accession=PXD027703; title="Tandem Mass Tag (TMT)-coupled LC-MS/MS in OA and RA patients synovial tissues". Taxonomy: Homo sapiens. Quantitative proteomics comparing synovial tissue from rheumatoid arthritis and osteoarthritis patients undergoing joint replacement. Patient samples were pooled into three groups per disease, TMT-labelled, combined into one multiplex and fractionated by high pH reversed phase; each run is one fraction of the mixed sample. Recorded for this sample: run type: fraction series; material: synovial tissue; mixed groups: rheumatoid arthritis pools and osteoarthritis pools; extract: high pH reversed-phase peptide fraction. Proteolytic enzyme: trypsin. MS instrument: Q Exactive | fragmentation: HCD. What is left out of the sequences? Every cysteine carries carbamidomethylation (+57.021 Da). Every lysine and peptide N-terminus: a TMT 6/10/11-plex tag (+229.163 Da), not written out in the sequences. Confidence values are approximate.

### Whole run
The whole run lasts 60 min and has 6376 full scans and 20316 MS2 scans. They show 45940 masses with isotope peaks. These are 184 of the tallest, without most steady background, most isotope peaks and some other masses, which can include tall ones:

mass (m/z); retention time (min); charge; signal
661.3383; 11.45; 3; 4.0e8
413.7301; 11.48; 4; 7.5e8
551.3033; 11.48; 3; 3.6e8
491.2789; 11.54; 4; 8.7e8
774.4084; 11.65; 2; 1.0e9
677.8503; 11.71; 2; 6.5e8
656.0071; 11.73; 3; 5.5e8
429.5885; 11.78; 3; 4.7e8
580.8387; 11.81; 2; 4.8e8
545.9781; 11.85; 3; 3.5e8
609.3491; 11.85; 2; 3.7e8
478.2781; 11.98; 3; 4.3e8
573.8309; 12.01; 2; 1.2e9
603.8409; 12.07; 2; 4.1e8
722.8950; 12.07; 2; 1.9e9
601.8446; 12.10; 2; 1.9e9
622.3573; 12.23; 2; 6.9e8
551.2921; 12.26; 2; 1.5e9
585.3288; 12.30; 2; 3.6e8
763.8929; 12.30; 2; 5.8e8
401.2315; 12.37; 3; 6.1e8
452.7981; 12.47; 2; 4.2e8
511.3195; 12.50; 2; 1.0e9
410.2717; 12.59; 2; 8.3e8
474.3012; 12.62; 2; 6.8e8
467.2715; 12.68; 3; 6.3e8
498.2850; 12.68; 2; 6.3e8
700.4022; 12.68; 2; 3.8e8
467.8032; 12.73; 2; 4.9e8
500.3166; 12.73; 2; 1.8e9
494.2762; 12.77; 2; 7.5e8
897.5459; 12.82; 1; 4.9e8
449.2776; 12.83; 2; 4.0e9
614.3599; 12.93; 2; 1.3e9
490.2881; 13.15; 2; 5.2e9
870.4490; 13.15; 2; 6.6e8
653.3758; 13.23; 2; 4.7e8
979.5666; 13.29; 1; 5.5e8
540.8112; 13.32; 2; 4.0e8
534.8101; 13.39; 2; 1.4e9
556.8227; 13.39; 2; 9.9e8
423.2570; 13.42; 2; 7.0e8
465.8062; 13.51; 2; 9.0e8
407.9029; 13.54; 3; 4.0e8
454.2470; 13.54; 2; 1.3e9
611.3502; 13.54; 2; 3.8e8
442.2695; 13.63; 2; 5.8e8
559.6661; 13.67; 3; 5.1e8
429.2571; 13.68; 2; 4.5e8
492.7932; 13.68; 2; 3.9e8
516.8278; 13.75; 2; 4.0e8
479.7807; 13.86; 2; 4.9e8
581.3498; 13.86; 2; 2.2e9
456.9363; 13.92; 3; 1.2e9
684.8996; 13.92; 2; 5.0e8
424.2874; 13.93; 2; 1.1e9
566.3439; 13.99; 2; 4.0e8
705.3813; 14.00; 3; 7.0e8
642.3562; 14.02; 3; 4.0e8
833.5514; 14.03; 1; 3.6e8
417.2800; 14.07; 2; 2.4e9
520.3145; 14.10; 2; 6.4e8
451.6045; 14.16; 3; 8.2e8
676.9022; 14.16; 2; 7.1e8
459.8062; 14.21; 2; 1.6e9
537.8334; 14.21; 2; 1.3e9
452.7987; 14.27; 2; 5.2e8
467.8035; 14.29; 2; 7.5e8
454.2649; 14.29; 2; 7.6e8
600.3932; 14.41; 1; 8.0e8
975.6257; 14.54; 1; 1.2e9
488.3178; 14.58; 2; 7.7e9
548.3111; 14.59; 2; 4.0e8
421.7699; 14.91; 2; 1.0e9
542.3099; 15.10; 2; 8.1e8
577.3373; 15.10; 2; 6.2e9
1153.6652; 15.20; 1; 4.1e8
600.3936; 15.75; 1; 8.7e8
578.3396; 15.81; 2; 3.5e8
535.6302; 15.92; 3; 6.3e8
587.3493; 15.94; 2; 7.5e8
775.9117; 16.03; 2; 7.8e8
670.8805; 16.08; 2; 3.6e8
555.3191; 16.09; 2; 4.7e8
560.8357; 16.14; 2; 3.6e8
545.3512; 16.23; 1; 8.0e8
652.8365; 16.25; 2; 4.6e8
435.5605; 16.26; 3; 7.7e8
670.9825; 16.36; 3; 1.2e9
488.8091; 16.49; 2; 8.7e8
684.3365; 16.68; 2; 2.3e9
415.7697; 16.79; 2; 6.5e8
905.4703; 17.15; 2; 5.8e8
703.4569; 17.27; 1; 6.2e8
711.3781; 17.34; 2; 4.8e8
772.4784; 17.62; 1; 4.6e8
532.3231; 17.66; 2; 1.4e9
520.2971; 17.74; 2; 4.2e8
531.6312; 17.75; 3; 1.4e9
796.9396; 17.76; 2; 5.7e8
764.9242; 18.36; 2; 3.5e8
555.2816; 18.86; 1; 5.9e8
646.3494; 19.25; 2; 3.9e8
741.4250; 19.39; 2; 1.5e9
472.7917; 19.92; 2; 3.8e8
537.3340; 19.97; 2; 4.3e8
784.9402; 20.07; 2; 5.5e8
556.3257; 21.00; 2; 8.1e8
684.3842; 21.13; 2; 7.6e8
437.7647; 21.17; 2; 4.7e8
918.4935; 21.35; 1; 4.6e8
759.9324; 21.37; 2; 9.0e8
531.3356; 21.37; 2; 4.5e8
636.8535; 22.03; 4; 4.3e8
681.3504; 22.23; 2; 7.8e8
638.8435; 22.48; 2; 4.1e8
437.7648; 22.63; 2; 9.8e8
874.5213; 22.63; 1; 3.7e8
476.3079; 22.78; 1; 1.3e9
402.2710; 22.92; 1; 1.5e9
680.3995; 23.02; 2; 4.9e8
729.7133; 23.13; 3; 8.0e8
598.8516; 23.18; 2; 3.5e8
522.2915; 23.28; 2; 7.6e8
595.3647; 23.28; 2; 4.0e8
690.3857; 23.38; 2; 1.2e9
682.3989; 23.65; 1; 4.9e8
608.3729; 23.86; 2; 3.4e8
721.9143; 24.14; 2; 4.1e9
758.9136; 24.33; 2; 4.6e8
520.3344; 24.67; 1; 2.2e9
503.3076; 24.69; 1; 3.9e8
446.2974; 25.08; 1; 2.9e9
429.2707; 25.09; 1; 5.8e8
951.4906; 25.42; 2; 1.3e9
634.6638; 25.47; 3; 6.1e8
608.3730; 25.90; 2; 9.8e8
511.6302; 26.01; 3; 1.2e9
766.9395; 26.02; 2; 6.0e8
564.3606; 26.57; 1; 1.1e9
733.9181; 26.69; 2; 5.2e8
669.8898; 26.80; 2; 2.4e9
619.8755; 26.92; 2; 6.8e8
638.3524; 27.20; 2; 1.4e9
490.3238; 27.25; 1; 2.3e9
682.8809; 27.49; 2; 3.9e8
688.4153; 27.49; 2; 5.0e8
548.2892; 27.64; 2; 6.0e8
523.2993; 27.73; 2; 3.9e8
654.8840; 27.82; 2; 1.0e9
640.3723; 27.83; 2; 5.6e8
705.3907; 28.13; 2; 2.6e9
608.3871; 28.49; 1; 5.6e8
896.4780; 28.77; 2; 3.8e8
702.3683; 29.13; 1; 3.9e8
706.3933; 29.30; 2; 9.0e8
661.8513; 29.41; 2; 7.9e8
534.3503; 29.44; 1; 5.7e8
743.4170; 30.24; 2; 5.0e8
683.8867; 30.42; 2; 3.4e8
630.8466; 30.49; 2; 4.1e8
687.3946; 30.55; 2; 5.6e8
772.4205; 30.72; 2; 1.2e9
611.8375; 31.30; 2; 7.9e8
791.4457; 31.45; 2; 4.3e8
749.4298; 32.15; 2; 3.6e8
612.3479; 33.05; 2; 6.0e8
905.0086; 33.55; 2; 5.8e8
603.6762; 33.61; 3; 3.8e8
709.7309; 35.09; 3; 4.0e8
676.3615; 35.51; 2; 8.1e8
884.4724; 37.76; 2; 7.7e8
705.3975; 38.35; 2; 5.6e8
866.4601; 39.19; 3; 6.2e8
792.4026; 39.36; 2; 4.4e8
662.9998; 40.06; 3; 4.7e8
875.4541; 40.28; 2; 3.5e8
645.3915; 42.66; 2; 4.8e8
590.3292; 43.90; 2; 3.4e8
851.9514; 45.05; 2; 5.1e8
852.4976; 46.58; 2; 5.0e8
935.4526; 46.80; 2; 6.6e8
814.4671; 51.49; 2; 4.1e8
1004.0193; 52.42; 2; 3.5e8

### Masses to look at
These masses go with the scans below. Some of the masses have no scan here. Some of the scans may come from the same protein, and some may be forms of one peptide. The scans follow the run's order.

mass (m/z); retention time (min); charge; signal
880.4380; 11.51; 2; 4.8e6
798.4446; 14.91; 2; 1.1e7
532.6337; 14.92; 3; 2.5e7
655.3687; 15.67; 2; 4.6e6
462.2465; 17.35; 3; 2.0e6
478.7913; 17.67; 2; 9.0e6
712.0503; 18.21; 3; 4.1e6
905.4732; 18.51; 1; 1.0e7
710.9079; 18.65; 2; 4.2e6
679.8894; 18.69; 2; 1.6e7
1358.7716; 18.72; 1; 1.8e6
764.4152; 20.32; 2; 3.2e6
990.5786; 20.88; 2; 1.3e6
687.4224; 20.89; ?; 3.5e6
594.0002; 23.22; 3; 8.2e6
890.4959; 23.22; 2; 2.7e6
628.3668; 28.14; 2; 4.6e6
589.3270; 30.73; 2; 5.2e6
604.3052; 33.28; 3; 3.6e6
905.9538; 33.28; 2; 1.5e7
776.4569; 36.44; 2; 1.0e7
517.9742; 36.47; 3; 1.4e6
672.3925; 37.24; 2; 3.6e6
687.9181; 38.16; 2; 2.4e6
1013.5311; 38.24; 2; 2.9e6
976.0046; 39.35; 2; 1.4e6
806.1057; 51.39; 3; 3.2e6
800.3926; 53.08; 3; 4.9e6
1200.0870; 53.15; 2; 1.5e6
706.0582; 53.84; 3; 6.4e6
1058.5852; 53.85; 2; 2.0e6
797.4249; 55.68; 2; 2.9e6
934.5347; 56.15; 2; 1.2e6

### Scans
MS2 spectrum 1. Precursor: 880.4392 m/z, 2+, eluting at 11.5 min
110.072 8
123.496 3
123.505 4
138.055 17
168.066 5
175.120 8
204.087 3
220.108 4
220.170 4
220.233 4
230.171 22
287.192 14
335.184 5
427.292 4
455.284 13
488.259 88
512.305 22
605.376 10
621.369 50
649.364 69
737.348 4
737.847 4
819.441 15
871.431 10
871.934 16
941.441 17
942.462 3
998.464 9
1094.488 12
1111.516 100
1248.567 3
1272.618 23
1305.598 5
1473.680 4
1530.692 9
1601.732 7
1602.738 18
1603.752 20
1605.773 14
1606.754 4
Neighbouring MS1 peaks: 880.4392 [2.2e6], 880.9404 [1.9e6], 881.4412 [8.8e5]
Hits:
  GPAGHP[Oxidation]GPP[Oxidation]GADGAQGR 70%
Source protein: Collagen alpha-3(V) chain (COL5A3, P25940), if the peptide is right
Annotation: 1111.52 y12 | 488.26 y5 | 649.36 b5 | 621.37 a5 | 1272.62 b12 | 230.17 whole tag | 512.31 b4 | 941.44 y10 | 871.93 prec-NH3²⁺ | 819.44 b7 | 287.19 b1 | 455.28 b3 | 1094.49 y12-NH3 | 871.43 prec-H2O²⁺ | 998.46 y11 | 175.12 y1 | 110.07 Imm-H | 1305.60 y14 | 427.29 a3 | 737.85 y16²⁺ M+1 | 737.35 y16²⁺ | 1473.68 y16 | 1248.57 y13

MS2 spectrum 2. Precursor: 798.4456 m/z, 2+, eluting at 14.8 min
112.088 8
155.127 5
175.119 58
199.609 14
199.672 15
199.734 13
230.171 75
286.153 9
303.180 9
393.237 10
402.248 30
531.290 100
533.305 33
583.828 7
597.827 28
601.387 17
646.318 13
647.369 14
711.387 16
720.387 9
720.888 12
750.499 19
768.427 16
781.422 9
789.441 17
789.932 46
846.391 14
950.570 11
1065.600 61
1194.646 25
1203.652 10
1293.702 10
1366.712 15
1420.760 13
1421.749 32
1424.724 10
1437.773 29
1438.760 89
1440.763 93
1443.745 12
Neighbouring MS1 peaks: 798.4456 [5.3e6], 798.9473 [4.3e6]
Hits:
  YKAEDEVQR 99%
Source protein: Heat shock 70 kDa protein 1A (HSPA1A, P0DMV8) (or a close relative)
Annotation: 531.29 y4 | 230.17 whole tag | 1065.60 b5 | 175.12 y1 | 789.93 prec-NH3²⁺ | 533.31 b5²⁺ | 1421.75 b8 | 402.25 y3 | 597.83 b6²⁺ | 1194.65 b6 | 750.50 b2 | 789.44 prec-H2O²⁺ | 711.39 b8²⁺ | 846.39 y7 | 647.37 b7²⁺ | 646.32 y5 | 950.57 b4 | 1203.65 y8 | 1293.70 b7 | 393.24 b1 | 286.15 y2-NH3 | 303.18 y2 | 112.09 Imm-R-NH3

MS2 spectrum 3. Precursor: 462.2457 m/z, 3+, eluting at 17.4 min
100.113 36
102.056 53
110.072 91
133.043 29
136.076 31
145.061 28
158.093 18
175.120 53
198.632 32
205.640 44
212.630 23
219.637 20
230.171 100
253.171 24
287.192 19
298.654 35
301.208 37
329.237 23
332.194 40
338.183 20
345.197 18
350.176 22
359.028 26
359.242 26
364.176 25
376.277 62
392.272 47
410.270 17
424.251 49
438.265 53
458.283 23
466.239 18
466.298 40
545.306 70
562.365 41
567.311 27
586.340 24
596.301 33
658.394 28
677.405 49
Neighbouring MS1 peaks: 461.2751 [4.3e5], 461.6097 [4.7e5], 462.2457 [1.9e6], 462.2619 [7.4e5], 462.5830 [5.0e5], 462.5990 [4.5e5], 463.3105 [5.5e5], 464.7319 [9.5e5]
Hits:
  AHECLGEALR 99%
Source protein: Rho GTPase-activating protein 45 (ARHGAP45, Q92619)
Annotation: 230.17 whole tag | 110.07 Imm-H | 545.31 y5 | 438.27 b2 | 102.06 Imm-E | 175.12 y1 | 301.21 b1 | 133.04 Imm-C(cam) | 658.39 y6 | 567.31 b3 | 359.24 y3 | 364.18 b4²⁺ | 219.64 b2²⁺ | 158.09 y1-NH3 | 410.27 a2

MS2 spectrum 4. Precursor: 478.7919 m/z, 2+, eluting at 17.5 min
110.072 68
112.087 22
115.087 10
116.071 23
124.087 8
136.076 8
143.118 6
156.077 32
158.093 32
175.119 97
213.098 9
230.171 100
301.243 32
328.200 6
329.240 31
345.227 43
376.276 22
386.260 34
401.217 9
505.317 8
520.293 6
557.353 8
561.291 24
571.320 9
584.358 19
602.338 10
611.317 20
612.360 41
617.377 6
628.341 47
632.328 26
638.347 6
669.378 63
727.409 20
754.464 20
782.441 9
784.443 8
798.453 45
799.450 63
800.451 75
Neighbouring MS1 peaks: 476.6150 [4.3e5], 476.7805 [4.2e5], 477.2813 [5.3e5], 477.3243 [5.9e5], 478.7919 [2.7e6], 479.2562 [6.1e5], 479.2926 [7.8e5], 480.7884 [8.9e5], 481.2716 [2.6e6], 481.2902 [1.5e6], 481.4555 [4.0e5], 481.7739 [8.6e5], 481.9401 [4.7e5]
Hits:
  VGPEGLR 98%
Source protein: Collagen alpha-3(V) chain (COL5A3, P25940)
Annotation: 230.17 whole tag | 175.12 y1 | 669.38 b5 | 628.34 y6 | 345.23 y3 | 612.36 b4 | 386.26 b2 | 158.09 y1-NH3 | 301.24 a1 | 329.24 b1 | 112.09 Imm-R-NH3 | 611.32 y6-NH3 | 584.36 a4 | 571.32 y5 | 328.20 y3-NH3

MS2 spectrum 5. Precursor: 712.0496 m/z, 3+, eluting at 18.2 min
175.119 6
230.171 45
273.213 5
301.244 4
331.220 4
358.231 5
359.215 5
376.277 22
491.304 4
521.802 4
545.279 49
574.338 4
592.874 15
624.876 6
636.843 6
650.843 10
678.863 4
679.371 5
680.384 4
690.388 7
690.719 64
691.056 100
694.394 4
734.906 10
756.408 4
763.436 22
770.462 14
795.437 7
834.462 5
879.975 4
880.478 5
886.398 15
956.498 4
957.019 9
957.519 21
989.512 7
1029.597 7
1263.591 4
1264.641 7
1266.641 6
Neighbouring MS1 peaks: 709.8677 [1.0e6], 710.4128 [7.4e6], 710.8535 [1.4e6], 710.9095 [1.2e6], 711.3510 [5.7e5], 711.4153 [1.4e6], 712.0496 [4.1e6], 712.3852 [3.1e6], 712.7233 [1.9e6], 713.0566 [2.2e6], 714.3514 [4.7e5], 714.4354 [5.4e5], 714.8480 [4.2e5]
Hits:
  EADPEDGKPVM[Oxidation]DK 99%
Source protein: Calpastatin (CAST, P20810)
Annotation: 691.06 prec-CH4SO³⁺ M+1 | 690.72 prec-CH4SO³⁺ | 545.28 b3 | 230.17 whole tag | 763.44 y10-CH4SO²⁺ | 376.28 y1 | 886.40 b6 | 592.87 y7-CH4SO²⁺ | 770.46 y5-CH4SO | 650.84 b8²⁺ | 795.44 y10²⁺ | 624.88 y7²⁺ | 359.22 b1 | 834.46 y5 | 756.41 int PEDGK | 491.30 y2 | 331.22 a1 | 574.34 y3-CH4SO

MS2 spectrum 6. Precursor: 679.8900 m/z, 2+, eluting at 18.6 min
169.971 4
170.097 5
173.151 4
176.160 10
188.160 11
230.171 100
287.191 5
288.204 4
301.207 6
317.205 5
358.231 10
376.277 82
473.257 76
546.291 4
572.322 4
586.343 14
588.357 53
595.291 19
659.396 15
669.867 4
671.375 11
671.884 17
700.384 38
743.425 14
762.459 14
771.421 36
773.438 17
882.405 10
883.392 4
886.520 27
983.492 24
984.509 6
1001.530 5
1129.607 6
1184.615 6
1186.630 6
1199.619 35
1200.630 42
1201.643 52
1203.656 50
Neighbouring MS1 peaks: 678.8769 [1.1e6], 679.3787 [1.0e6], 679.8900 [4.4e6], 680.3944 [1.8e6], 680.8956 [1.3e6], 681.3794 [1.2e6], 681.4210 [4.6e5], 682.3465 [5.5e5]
Hits:
  GADINAPDK 99%
Source protein: Myotrophin (MTPN, P58546)
Annotation: 230.17 whole tag | 376.28 y1 | 473.26 b3 | 588.36 y3 | 700.38 b5 | 771.42 b6 | 886.52 y6 | 983.49 b8 | 773.44 y5 | 659.40 y4 | 586.34 b4 | 743.43 a6 | 671.38 prec-NH3²⁺ | 358.23 b2 | 287.19 b1

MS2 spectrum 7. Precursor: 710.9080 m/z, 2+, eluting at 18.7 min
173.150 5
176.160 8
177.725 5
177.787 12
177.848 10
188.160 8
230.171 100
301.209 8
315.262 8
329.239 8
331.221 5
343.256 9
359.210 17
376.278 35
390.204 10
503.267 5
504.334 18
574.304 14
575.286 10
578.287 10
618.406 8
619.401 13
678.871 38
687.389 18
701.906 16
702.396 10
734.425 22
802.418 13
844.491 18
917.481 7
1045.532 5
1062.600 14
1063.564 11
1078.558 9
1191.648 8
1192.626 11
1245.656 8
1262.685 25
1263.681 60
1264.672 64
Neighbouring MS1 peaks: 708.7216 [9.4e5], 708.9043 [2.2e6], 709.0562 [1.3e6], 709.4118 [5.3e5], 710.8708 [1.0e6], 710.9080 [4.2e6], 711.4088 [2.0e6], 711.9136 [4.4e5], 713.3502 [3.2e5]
Hits:
  EGSALTEGAK 99%
Source protein: Band 4.1-like protein 3 (EPB41L3, Q9Y2J2)
Annotation: 230.17 whole tag | 376.28 y1 | 734.43 y5 | 687.39 b5 | 504.33 y3 | 359.21 b1 | 701.91 prec-H2O²⁺ | 1062.60 y9 | 574.30 b4 | 702.40 prec-NH3²⁺ | 917.48 b7 | 503.27 b3 | 1045.53 b9 | 331.22 a1

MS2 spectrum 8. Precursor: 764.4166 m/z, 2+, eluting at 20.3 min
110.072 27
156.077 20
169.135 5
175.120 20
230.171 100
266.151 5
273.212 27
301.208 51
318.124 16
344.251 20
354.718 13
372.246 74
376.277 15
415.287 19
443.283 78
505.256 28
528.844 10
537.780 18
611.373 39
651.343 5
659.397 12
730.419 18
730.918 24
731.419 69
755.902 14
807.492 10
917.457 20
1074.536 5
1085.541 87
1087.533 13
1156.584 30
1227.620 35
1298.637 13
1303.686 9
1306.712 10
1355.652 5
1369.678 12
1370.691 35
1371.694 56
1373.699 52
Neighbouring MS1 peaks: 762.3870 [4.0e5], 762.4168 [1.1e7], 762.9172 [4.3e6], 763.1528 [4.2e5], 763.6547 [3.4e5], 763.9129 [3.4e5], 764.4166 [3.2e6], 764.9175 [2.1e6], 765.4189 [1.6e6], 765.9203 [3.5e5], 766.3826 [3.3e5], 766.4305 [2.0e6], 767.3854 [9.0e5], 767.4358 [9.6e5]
Hits:
  AAAPAPVSEAVCR 99%
Source protein: Calpastatin (CAST, P20810)
Annotation: 230.17 whole tag | 1085.54 y10 | 443.28 b3 | 372.25 b2 | 301.21 b1 | 611.37 b5 | 1227.62 y12 | 1156.58 y11 | 505.26 y4 | 273.21 a1 | 917.46 y8 | 344.25 a2 | 175.12 y1 | 415.29 a3 | 318.12 y2-NH3 | 755.90 prec-NH3²⁺ | 807.49 b7 | 266.15 int PAP

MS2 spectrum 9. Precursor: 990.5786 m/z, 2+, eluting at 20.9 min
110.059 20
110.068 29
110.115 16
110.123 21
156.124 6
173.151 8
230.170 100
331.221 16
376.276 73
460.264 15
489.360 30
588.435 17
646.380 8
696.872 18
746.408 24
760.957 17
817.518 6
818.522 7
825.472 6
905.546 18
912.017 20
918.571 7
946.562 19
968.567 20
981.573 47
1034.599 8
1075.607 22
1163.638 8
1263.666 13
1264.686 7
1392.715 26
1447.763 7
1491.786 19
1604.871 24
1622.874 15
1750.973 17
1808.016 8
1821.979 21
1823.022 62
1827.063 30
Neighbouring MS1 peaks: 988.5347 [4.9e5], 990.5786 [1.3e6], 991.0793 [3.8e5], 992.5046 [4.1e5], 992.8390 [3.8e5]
Hits:
  TEKEESTEVLK 99%
Source protein: Calpastatin (CAST, P20810)
Annotation: 230.17 whole tag | 376.28 y1 | 981.57 prec-H2O²⁺ | 489.36 y2 | 1392.72 b8 | 746.41 b9²⁺ | 1604.87 b10 | 1075.61 b5 | 1491.79 b9 | 946.56 b4 | 696.87 b8²⁺ | 905.55 y6 | 588.44 y3 | 760.96 y9²⁺ | 331.22 b1 | 460.26 b2 | 1263.67 b7 | 1163.64 y8 | 1034.60 y7 | 818.52 y5 | 918.57 a4 | 825.47 y10²⁺ | 817.52 b3

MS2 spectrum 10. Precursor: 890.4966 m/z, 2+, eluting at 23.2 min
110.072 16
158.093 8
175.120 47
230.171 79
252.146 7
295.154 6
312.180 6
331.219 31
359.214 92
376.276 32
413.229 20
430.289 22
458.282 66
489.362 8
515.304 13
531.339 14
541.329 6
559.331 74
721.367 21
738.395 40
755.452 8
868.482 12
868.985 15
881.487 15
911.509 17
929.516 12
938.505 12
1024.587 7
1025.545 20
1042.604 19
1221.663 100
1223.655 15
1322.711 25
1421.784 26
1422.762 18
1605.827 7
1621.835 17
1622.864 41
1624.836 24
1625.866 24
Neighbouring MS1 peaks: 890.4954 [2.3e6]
Hits:
  EVTPVSSIPVETHR 99%
Source protein: Endoplasmic reticulum transmembrane helix translocase (ATP13A1, Q9HD20)
Annotation: 1221.66 y11 | 359.21 b1 | 230.17 whole tag | 559.33 b3 | 458.28 b2 | 175.12 y1 | 738.40 y6 | 331.22 a1 | 1421.78 y13 | 1322.71 y12 | 430.29 a2 | 721.37 y6-NH3 | 1025.55 y9 | 413.23 y3 | 1042.60 b8 | 911.51 b7-H2O | 110.07 Imm-H | 881.49 prec-H2O²⁺ | 531.34 a3 | 938.51 y8 | 929.52 b7 | 755.45 b5 | 158.09 y1-NH3 | 1024.59 b8-H2O | 295.15 y2-NH3 | 312.18 y2

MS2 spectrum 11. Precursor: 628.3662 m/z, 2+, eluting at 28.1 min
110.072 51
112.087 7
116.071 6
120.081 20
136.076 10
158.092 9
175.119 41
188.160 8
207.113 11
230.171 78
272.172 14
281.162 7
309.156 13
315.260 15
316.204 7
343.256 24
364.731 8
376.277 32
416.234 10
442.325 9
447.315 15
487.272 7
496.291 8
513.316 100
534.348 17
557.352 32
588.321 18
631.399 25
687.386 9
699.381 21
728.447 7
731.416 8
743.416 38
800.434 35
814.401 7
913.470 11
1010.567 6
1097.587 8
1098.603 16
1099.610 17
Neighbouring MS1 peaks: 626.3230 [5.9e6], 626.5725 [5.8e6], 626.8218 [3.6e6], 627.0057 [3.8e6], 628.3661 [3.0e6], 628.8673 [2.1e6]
Hits:
  LVDADGPLAR 99%
Source protein: Disintegrin and metalloproteinase domain-containing protein 10 (ADAM10, O14672)
Annotation: 513.32 y5 | 230.17 whole tag | 175.12 y1 | 743.42 b5 | 800.43 b6 | 557.35 b3 | 343.26 b1 | 699.38 y7 | 315.26 a1 | 913.47 y9 | 442.33 b2 | 158.09 y1-NH3 | 496.29 y5-NH3 | 112.09 Imm-R-NH3 | 814.40 y8 | 1010.57 b8
Apparently also in the isolation window: GEATVSFDDPPSAK [z=3] - 376.28 y1 | 416.23 b2 | 447.32 y2 | 487.27 b3 | 534.35 y3 | 588.32 b4 | 631.40 y4 | 687.39 b5

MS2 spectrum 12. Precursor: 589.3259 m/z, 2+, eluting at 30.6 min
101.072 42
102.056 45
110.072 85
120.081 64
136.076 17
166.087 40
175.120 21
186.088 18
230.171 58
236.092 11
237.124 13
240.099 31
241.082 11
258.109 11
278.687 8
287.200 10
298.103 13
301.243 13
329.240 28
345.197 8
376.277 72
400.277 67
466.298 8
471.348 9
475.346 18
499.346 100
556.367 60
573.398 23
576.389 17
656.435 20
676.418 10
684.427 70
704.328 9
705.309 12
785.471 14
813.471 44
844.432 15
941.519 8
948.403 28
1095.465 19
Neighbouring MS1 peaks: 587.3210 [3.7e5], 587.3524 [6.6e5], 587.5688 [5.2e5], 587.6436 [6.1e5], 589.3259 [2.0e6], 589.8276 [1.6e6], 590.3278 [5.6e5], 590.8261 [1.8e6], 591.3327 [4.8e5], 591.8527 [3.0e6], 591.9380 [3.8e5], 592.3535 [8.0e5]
Hits:
  VAVGQEQAF 99%
Source protein: Filamin-C (FLNC, Q14315)
Annotation: 499.35 b3 | 684.43 b5 | 400.28 b2 | 120.08 Imm-F | 556.37 b4 | 230.17 whole tag | 102.06 Imm-E | 813.47 b6 | 101.07 Imm-Q | 166.09 y1 | 240.10 int QE-H2O | 329.24 b1 | 656.44 a5 | 186.09 int GQ | 785.47 a6 | 301.24 a1 | 237.12 y2 | 258.11 int QE | 471.35 a3

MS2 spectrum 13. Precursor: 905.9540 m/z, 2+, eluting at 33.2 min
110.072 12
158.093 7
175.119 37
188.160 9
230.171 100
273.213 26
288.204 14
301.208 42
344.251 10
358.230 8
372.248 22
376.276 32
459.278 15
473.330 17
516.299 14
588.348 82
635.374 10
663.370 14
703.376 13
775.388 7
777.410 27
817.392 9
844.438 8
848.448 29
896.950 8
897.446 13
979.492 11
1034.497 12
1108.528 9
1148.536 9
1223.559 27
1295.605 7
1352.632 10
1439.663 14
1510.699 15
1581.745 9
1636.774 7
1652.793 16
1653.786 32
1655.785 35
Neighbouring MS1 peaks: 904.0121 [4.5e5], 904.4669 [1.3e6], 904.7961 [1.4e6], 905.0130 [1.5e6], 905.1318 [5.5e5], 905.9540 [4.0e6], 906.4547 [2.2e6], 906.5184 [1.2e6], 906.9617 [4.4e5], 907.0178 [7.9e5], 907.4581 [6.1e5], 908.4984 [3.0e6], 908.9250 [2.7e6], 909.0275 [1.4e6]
Hits:
  AASGFNAMEDAQTLR 99%
Source protein: Annexin A4 (ANXA4, P09525)
Annotation: 230.17 whole tag | 588.35 y5 | 301.21 b1 | 175.12 y1 | 848.45 b7 | 1223.56 b10 | 777.41 b6 | 273.21 a1 | 372.25 b2 | 1510.70 y14 | 459.28 b3 | 1439.66 y13 | 516.30 b4 | 663.37 b5 | 288.20 y2 | 703.38 y6 | 897.45 prec-NH3²⁺ | 1034.50 y9 | 979.49 b8 | 344.25 a2 | 1352.63 y12 | 635.37 a5 | 1148.54 y10 | 1108.53 b9 | 896.95 prec-H2O²⁺ | 1295.61 y11 | 1636.77 b14 | 158.09 y1-NH3

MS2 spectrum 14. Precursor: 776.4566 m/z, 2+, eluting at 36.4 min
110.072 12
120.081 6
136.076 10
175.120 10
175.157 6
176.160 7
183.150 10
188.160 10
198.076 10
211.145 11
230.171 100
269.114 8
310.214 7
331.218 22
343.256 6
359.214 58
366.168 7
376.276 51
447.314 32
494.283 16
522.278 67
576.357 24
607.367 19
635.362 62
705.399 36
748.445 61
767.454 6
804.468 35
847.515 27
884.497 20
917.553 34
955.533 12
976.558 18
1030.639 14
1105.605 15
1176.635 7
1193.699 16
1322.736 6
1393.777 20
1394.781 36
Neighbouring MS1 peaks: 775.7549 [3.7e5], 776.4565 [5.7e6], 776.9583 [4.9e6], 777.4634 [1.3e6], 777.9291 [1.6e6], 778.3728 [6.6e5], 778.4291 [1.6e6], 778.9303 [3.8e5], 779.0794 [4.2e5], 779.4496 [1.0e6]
Hits:
  EYILVEEAK 99%
Source protein: Prolyl 4-hydroxylase subunit alpha-2 (P4HA2, O15460)
Annotation: 230.17 whole tag | 522.28 b2 | 635.36 b3 | 748.45 b4 | 359.21 b1 | 376.28 y1 | 705.40 y4 | 804.47 y5 | 917.55 y6 | 447.31 y2 | 847.52 b5 | 576.36 y3 | 331.22 a1 | 607.37 a3 | 976.56 b6 | 1193.70 y8 | 494.28 a2 | 1105.61 b7 | 1030.64 y7 | 136.08 Imm-Y | 1176.64 b8 | 767.45 prec-H2O²⁺

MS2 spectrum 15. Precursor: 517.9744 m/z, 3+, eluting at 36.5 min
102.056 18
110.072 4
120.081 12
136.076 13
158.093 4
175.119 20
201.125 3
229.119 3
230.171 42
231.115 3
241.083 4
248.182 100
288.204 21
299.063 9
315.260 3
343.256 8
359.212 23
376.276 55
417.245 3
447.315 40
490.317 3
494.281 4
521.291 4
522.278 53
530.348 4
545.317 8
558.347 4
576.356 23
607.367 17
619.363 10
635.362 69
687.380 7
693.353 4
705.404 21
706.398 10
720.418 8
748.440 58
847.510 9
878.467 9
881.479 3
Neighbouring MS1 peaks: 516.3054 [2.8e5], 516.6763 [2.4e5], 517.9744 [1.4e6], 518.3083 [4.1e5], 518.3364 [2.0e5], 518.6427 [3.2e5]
Same neutral mass as scan 14, in a different charge state and at about the same time. Shared peaks include that scan's b2, b3, b4, b5, y1, y2, y3 and y4.
Hits:
  EYILVEEAK 99%
Source protein: Prolyl 4-hydroxylase subunit alpha-2 (P4HA2, O15460)
Annotation: 635.36 b3 | 748.44 b4 | 376.28 y1 | 522.28 b2 | 230.17 whole tag | 447.32 y2 | 359.21 b1 | 576.36 y3 | 705.40 y4 | 102.06 Imm-E | 607.37 a3 | 136.08 Imm-Y | 847.51 b5 | 687.38 y4-H2O | 558.35 y3-H2O | 494.28 a2 | 201.13 int VE-CO | 229.12 int VE

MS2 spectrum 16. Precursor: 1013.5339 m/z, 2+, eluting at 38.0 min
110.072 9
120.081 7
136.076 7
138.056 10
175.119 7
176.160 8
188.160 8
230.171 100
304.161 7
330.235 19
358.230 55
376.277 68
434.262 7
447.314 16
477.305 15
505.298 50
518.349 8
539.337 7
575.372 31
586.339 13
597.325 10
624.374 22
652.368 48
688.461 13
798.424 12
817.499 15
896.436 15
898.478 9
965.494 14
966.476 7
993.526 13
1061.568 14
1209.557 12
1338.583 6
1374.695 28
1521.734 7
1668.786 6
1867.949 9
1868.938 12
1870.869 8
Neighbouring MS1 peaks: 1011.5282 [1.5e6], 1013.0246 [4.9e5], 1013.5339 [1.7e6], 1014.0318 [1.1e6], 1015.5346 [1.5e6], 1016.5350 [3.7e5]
Hits:
  QFFPTDEDEIGAAK 99%
Source protein: Prolyl 4-hydroxylase subunit alpha-2 (P4HA2, O15460)
Annotation: 230.17 whole tag | 376.28 y1 | 358.23 b1 | 505.30 b2 | 652.37 b3 | 575.37 y4 | 1374.70 y11 | 624.37 a3 | 330.24 a1 | 447.31 y2 | 817.50 y6 | 477.31 a2 | 965.49 b6 | 1061.57 y8 | 688.46 y5 | 1209.56 b8 | 518.35 y3 | 120.08 Imm-F

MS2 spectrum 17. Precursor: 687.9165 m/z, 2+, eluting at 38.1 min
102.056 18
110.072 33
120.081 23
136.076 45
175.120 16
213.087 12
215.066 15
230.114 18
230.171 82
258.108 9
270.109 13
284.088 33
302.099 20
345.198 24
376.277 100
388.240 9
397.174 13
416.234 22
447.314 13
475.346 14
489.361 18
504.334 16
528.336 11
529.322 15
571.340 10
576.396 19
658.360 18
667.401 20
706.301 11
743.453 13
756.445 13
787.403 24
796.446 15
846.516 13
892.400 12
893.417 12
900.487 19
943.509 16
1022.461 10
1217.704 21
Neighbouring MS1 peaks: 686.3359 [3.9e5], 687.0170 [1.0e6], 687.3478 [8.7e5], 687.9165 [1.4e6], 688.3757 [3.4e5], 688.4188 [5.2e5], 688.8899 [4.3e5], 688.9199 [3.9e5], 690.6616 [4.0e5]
Hits:
  DAIEELVK 99%
Source protein: Double-strand break repair protein MRE11 (MRE11, P49959)
Annotation: 376.28 y1 | 230.17 whole tag | 787.40 b5 | 345.20 b1 | 416.23 b2 | 900.49 b6 | 102.06 Imm-E | 658.36 b4 | 529.32 b3 | 475.35 y2 | 846.52 y5 | 388.24 a2

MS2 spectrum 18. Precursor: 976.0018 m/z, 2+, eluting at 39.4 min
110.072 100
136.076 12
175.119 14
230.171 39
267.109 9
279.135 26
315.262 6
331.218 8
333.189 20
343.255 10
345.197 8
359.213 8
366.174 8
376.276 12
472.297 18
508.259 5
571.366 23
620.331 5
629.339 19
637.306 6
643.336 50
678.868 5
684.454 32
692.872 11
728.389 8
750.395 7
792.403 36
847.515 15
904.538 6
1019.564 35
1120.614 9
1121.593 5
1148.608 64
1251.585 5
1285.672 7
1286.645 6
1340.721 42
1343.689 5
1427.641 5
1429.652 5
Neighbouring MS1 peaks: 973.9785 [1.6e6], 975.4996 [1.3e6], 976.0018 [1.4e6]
Hits: no peptide assigned

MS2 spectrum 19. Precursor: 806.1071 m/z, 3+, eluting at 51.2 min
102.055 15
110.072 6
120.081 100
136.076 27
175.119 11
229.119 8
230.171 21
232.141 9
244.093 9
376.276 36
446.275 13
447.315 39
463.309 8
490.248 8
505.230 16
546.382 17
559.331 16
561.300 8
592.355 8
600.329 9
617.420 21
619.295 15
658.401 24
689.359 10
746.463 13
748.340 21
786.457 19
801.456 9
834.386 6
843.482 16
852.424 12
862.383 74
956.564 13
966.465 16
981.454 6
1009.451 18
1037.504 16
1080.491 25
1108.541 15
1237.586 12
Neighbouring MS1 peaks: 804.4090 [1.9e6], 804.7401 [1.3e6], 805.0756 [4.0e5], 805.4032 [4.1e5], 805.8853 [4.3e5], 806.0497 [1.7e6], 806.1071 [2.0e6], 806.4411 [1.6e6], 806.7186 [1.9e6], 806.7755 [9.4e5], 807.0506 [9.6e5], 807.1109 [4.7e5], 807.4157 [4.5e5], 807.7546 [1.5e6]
Hits:
  DTLVQGLNEAGDDLEAVAK 99%
Source protein: eIF5-mimic protein 1 (BZW2, Q9Y6E2)
Annotation: 447.32 y2 | 376.28 y1 | 658.40 b4 | 230.17 whole tag | 617.42 y4 | 786.46 b5 | 546.38 y3 | 843.48 b6 | 559.33 b3 | 102.06 Imm-E | 956.56 b7 | 746.46 y5 | 244.09 int AGD | 600.33 y10-H2O²⁺

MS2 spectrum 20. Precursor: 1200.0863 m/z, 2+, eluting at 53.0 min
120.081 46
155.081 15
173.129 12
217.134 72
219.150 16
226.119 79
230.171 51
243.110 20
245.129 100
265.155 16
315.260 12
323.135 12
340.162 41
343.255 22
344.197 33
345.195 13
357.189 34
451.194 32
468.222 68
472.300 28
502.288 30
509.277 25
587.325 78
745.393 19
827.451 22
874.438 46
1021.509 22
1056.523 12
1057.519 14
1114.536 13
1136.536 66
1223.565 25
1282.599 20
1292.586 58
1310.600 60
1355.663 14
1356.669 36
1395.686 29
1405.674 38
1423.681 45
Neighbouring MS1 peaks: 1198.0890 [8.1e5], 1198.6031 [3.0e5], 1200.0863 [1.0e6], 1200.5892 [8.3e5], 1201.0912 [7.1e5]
Hits:
  LEDGTEFDSSLPQNQPFVF 99%
Source protein: Peptidyl-prolyl cis-trans isomerase FKBP2 (FKBP2, P26885)
Annotation: 245.13 int PF | 226.12 int PQ | 587.33 b3 | 217.13 int PF-CO | 468.22 int PQNQ | 1136.54 b8 | 1310.60 b10 | 1292.59 b10-H2O | 230.17 whole tag | 120.08 Imm-F | 874.44 b6 | 1423.68 b11 | 340.16 int PQN | 1405.67 b11-H2O | 344.20 int PFV | 1395.69 a11 | 472.30 b2 | 1223.57 b9 | 509.28 y4 | 1021.51 b7 | 343.26 b1 | 243.11 int QN | 1282.60 a10 | 745.39 b5 | 265.16 y2 | 315.26 a1

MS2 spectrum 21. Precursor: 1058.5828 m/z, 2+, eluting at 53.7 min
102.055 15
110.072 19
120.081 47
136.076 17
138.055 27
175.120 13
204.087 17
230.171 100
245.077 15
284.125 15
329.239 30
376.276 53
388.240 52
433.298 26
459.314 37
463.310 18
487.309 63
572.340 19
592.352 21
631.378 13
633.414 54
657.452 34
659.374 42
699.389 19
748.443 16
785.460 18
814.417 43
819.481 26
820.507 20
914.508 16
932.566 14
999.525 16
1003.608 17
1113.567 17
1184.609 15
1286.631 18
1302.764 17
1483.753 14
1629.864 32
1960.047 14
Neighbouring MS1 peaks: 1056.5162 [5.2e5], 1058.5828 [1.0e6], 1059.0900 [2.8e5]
Hits:
  GTVPDDAVEALADSLGK 99%
Source protein: Calpastatin (CAST, P20810)
Annotation: 230.17 whole tag | 487.31 b3 | 633.41 y4 | 376.28 y1 | 388.24 b2 | 814.42 b6 | 459.31 a3 | 1629.86 y14 | 433.30 y2 | 819.48 y6 | 699.39 b5 | 1003.61 y8 | 1302.76 y11 | 1113.57 b9 | 748.44 y5 | 1184.61 b10 | 102.06 Imm-E | 1483.75 b13 | 932.57 y7

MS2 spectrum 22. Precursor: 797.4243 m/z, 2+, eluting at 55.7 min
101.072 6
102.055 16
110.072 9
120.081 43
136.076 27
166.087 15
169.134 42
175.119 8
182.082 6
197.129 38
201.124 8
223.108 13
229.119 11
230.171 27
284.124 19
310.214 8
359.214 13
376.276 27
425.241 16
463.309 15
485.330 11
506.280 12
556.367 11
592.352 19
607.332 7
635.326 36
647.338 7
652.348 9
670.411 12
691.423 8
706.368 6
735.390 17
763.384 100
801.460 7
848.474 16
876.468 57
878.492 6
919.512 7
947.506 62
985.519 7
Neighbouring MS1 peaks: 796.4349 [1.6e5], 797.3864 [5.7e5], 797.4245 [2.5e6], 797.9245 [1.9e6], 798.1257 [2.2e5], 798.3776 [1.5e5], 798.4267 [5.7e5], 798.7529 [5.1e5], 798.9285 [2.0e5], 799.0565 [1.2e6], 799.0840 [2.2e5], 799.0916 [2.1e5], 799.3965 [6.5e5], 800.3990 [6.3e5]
Hits:
  EFEQLAPVLDGF 99%
Source protein: Chitinase domain-containing protein 1 (CHID1, Q9BWS9)
Annotation: 763.38 b4 | 947.51 b6 | 876.47 b5 | 120.08 Imm-F | 169.13 int PV-CO | 197.13 int PV | 635.33 b3 | 230.17 whole tag | 735.39 a4 | 425.24 int PVLD | 102.06 Imm-E | 848.47 a5 | 166.09 y1 | 359.21 b1 | 223.11 y2 | 506.28 b2 | 229.12 int LD | 310.21 int PVL | 201.12 int LD-CO | 919.51 a6 | 607.33 a3 | 647.34 y6 | 101.07 Imm-Q

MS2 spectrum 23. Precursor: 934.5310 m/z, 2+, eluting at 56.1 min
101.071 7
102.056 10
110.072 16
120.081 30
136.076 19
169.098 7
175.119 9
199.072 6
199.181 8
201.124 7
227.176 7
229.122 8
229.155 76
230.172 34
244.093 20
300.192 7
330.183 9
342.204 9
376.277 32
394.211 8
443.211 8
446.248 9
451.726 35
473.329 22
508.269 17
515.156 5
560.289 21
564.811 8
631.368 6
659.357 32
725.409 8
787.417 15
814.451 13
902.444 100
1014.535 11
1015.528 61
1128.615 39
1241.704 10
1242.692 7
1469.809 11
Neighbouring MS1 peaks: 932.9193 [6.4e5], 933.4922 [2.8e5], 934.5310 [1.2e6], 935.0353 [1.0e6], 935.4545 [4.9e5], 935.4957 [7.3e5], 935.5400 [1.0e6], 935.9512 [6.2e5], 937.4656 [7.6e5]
Hits:
  SENVQDLLLLDVAPL 99%
Source protein: Heat shock 70 kDa protein 1A (HSPA1A, P0DMV8)
Annotation: 902.44 b6 | 229.16 y2 | 1015.53 b7 | 1128.62 b8 | 230.17 whole tag | 659.36 b4 | 560.29 b3 | 244.09 int EN | 787.42 b5 | 1469.81 b11 | 1241.70 b9 | 102.06 Imm-E | 342.20 int DLL | 446.25 b2 | 199.18 int LL-CO | 227.18 int LL | 169.10 int AP | 300.19 y3 | 101.07 Imm-Q

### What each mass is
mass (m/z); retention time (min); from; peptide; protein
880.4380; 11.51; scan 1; GPAGHP[Oxidation]GPP[Oxidation]GADGAQGR (uncertain); COL5A3, if the peptide is right
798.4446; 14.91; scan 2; YKAEDEVQR; HSPA1A (or a close relative)
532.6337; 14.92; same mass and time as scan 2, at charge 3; YKAEDEVQR; HSPA1A (or a close relative)
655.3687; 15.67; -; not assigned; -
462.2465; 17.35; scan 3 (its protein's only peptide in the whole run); AHECLGEALR; ARHGAP45 (rests on one peptide)
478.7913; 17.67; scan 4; VGPEGLR; COL5A3
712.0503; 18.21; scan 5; EADPEDGKPVM[Oxidation]DK; CAST
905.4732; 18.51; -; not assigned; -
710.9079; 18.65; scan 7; EGSALTEGAK; EPB41L3
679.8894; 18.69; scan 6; GADINAPDK; MTPN
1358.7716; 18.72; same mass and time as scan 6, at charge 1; GADINAPDK; MTPN
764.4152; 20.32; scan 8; AAAPAPVSEAVCR; CAST
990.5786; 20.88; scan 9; TEKEESTEVLK; CAST
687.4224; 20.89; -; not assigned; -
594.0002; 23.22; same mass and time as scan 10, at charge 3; EVTPVSSIPVETHR; ATP13A1
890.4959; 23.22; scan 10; EVTPVSSIPVETHR; ATP13A1
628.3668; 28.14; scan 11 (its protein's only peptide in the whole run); LVDADGPLAR; ADAM10 (rests on one peptide)
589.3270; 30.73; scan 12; VAVGQEQAF; FLNC
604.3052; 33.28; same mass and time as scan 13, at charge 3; AASGFNAMEDAQTLR; ANXA4
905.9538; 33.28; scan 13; AASGFNAMEDAQTLR; ANXA4
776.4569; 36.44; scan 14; EYILVEEAK; P4HA2
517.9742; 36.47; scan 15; EYILVEEAK; P4HA2
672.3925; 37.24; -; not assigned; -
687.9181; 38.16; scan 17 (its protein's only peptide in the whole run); DAIEELVK; MRE11 (rests on one peptide)
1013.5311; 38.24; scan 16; QFFPTDEDEIGAAK; P4HA2
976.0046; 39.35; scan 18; not assigned; -
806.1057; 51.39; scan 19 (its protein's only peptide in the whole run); DTLVQGLNEAGDDLEAVAK; BZW2 (rests on one peptide)
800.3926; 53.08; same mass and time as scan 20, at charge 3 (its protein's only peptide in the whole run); LEDGTEFDSSLPQNQPFVF; FKBP2 (rests on one peptide)
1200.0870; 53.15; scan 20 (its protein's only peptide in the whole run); LEDGTEFDSSLPQNQPFVF; FKBP2 (rests on one peptide)
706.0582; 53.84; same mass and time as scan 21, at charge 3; GTVPDDAVEALADSLGK; CAST
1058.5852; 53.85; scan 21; GTVPDDAVEALADSLGK; CAST
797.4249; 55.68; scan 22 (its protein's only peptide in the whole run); EFEQLAPVLDGF; CHID1 (rests on one peptide)
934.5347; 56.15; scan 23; SENVQDLLLLDVAPL; HSPA1A

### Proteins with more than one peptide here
- Scans 2 and 23: 2 peptides of Heat shock 70 kDa protein 1A (HSPA1A, P0DMV8). These scans cover residues 385-399 and 525-533 of its 641 residues. 1 of the peptides could also come from a close relative.
- Scans 5, 8, 9 and 21: 4 peptides of Calpastatin (CAST, P20810). These scans cover residues 251-261, 397-409, 427-443 and 445-457 of its 708 residues.
- Scans 14, 15 and 16: 2 peptides of Prolyl 4-hydroxylase subunit alpha-2 (P4HA2, O15460). These scans cover residues 46-54 and 121-134 of its 535 residues.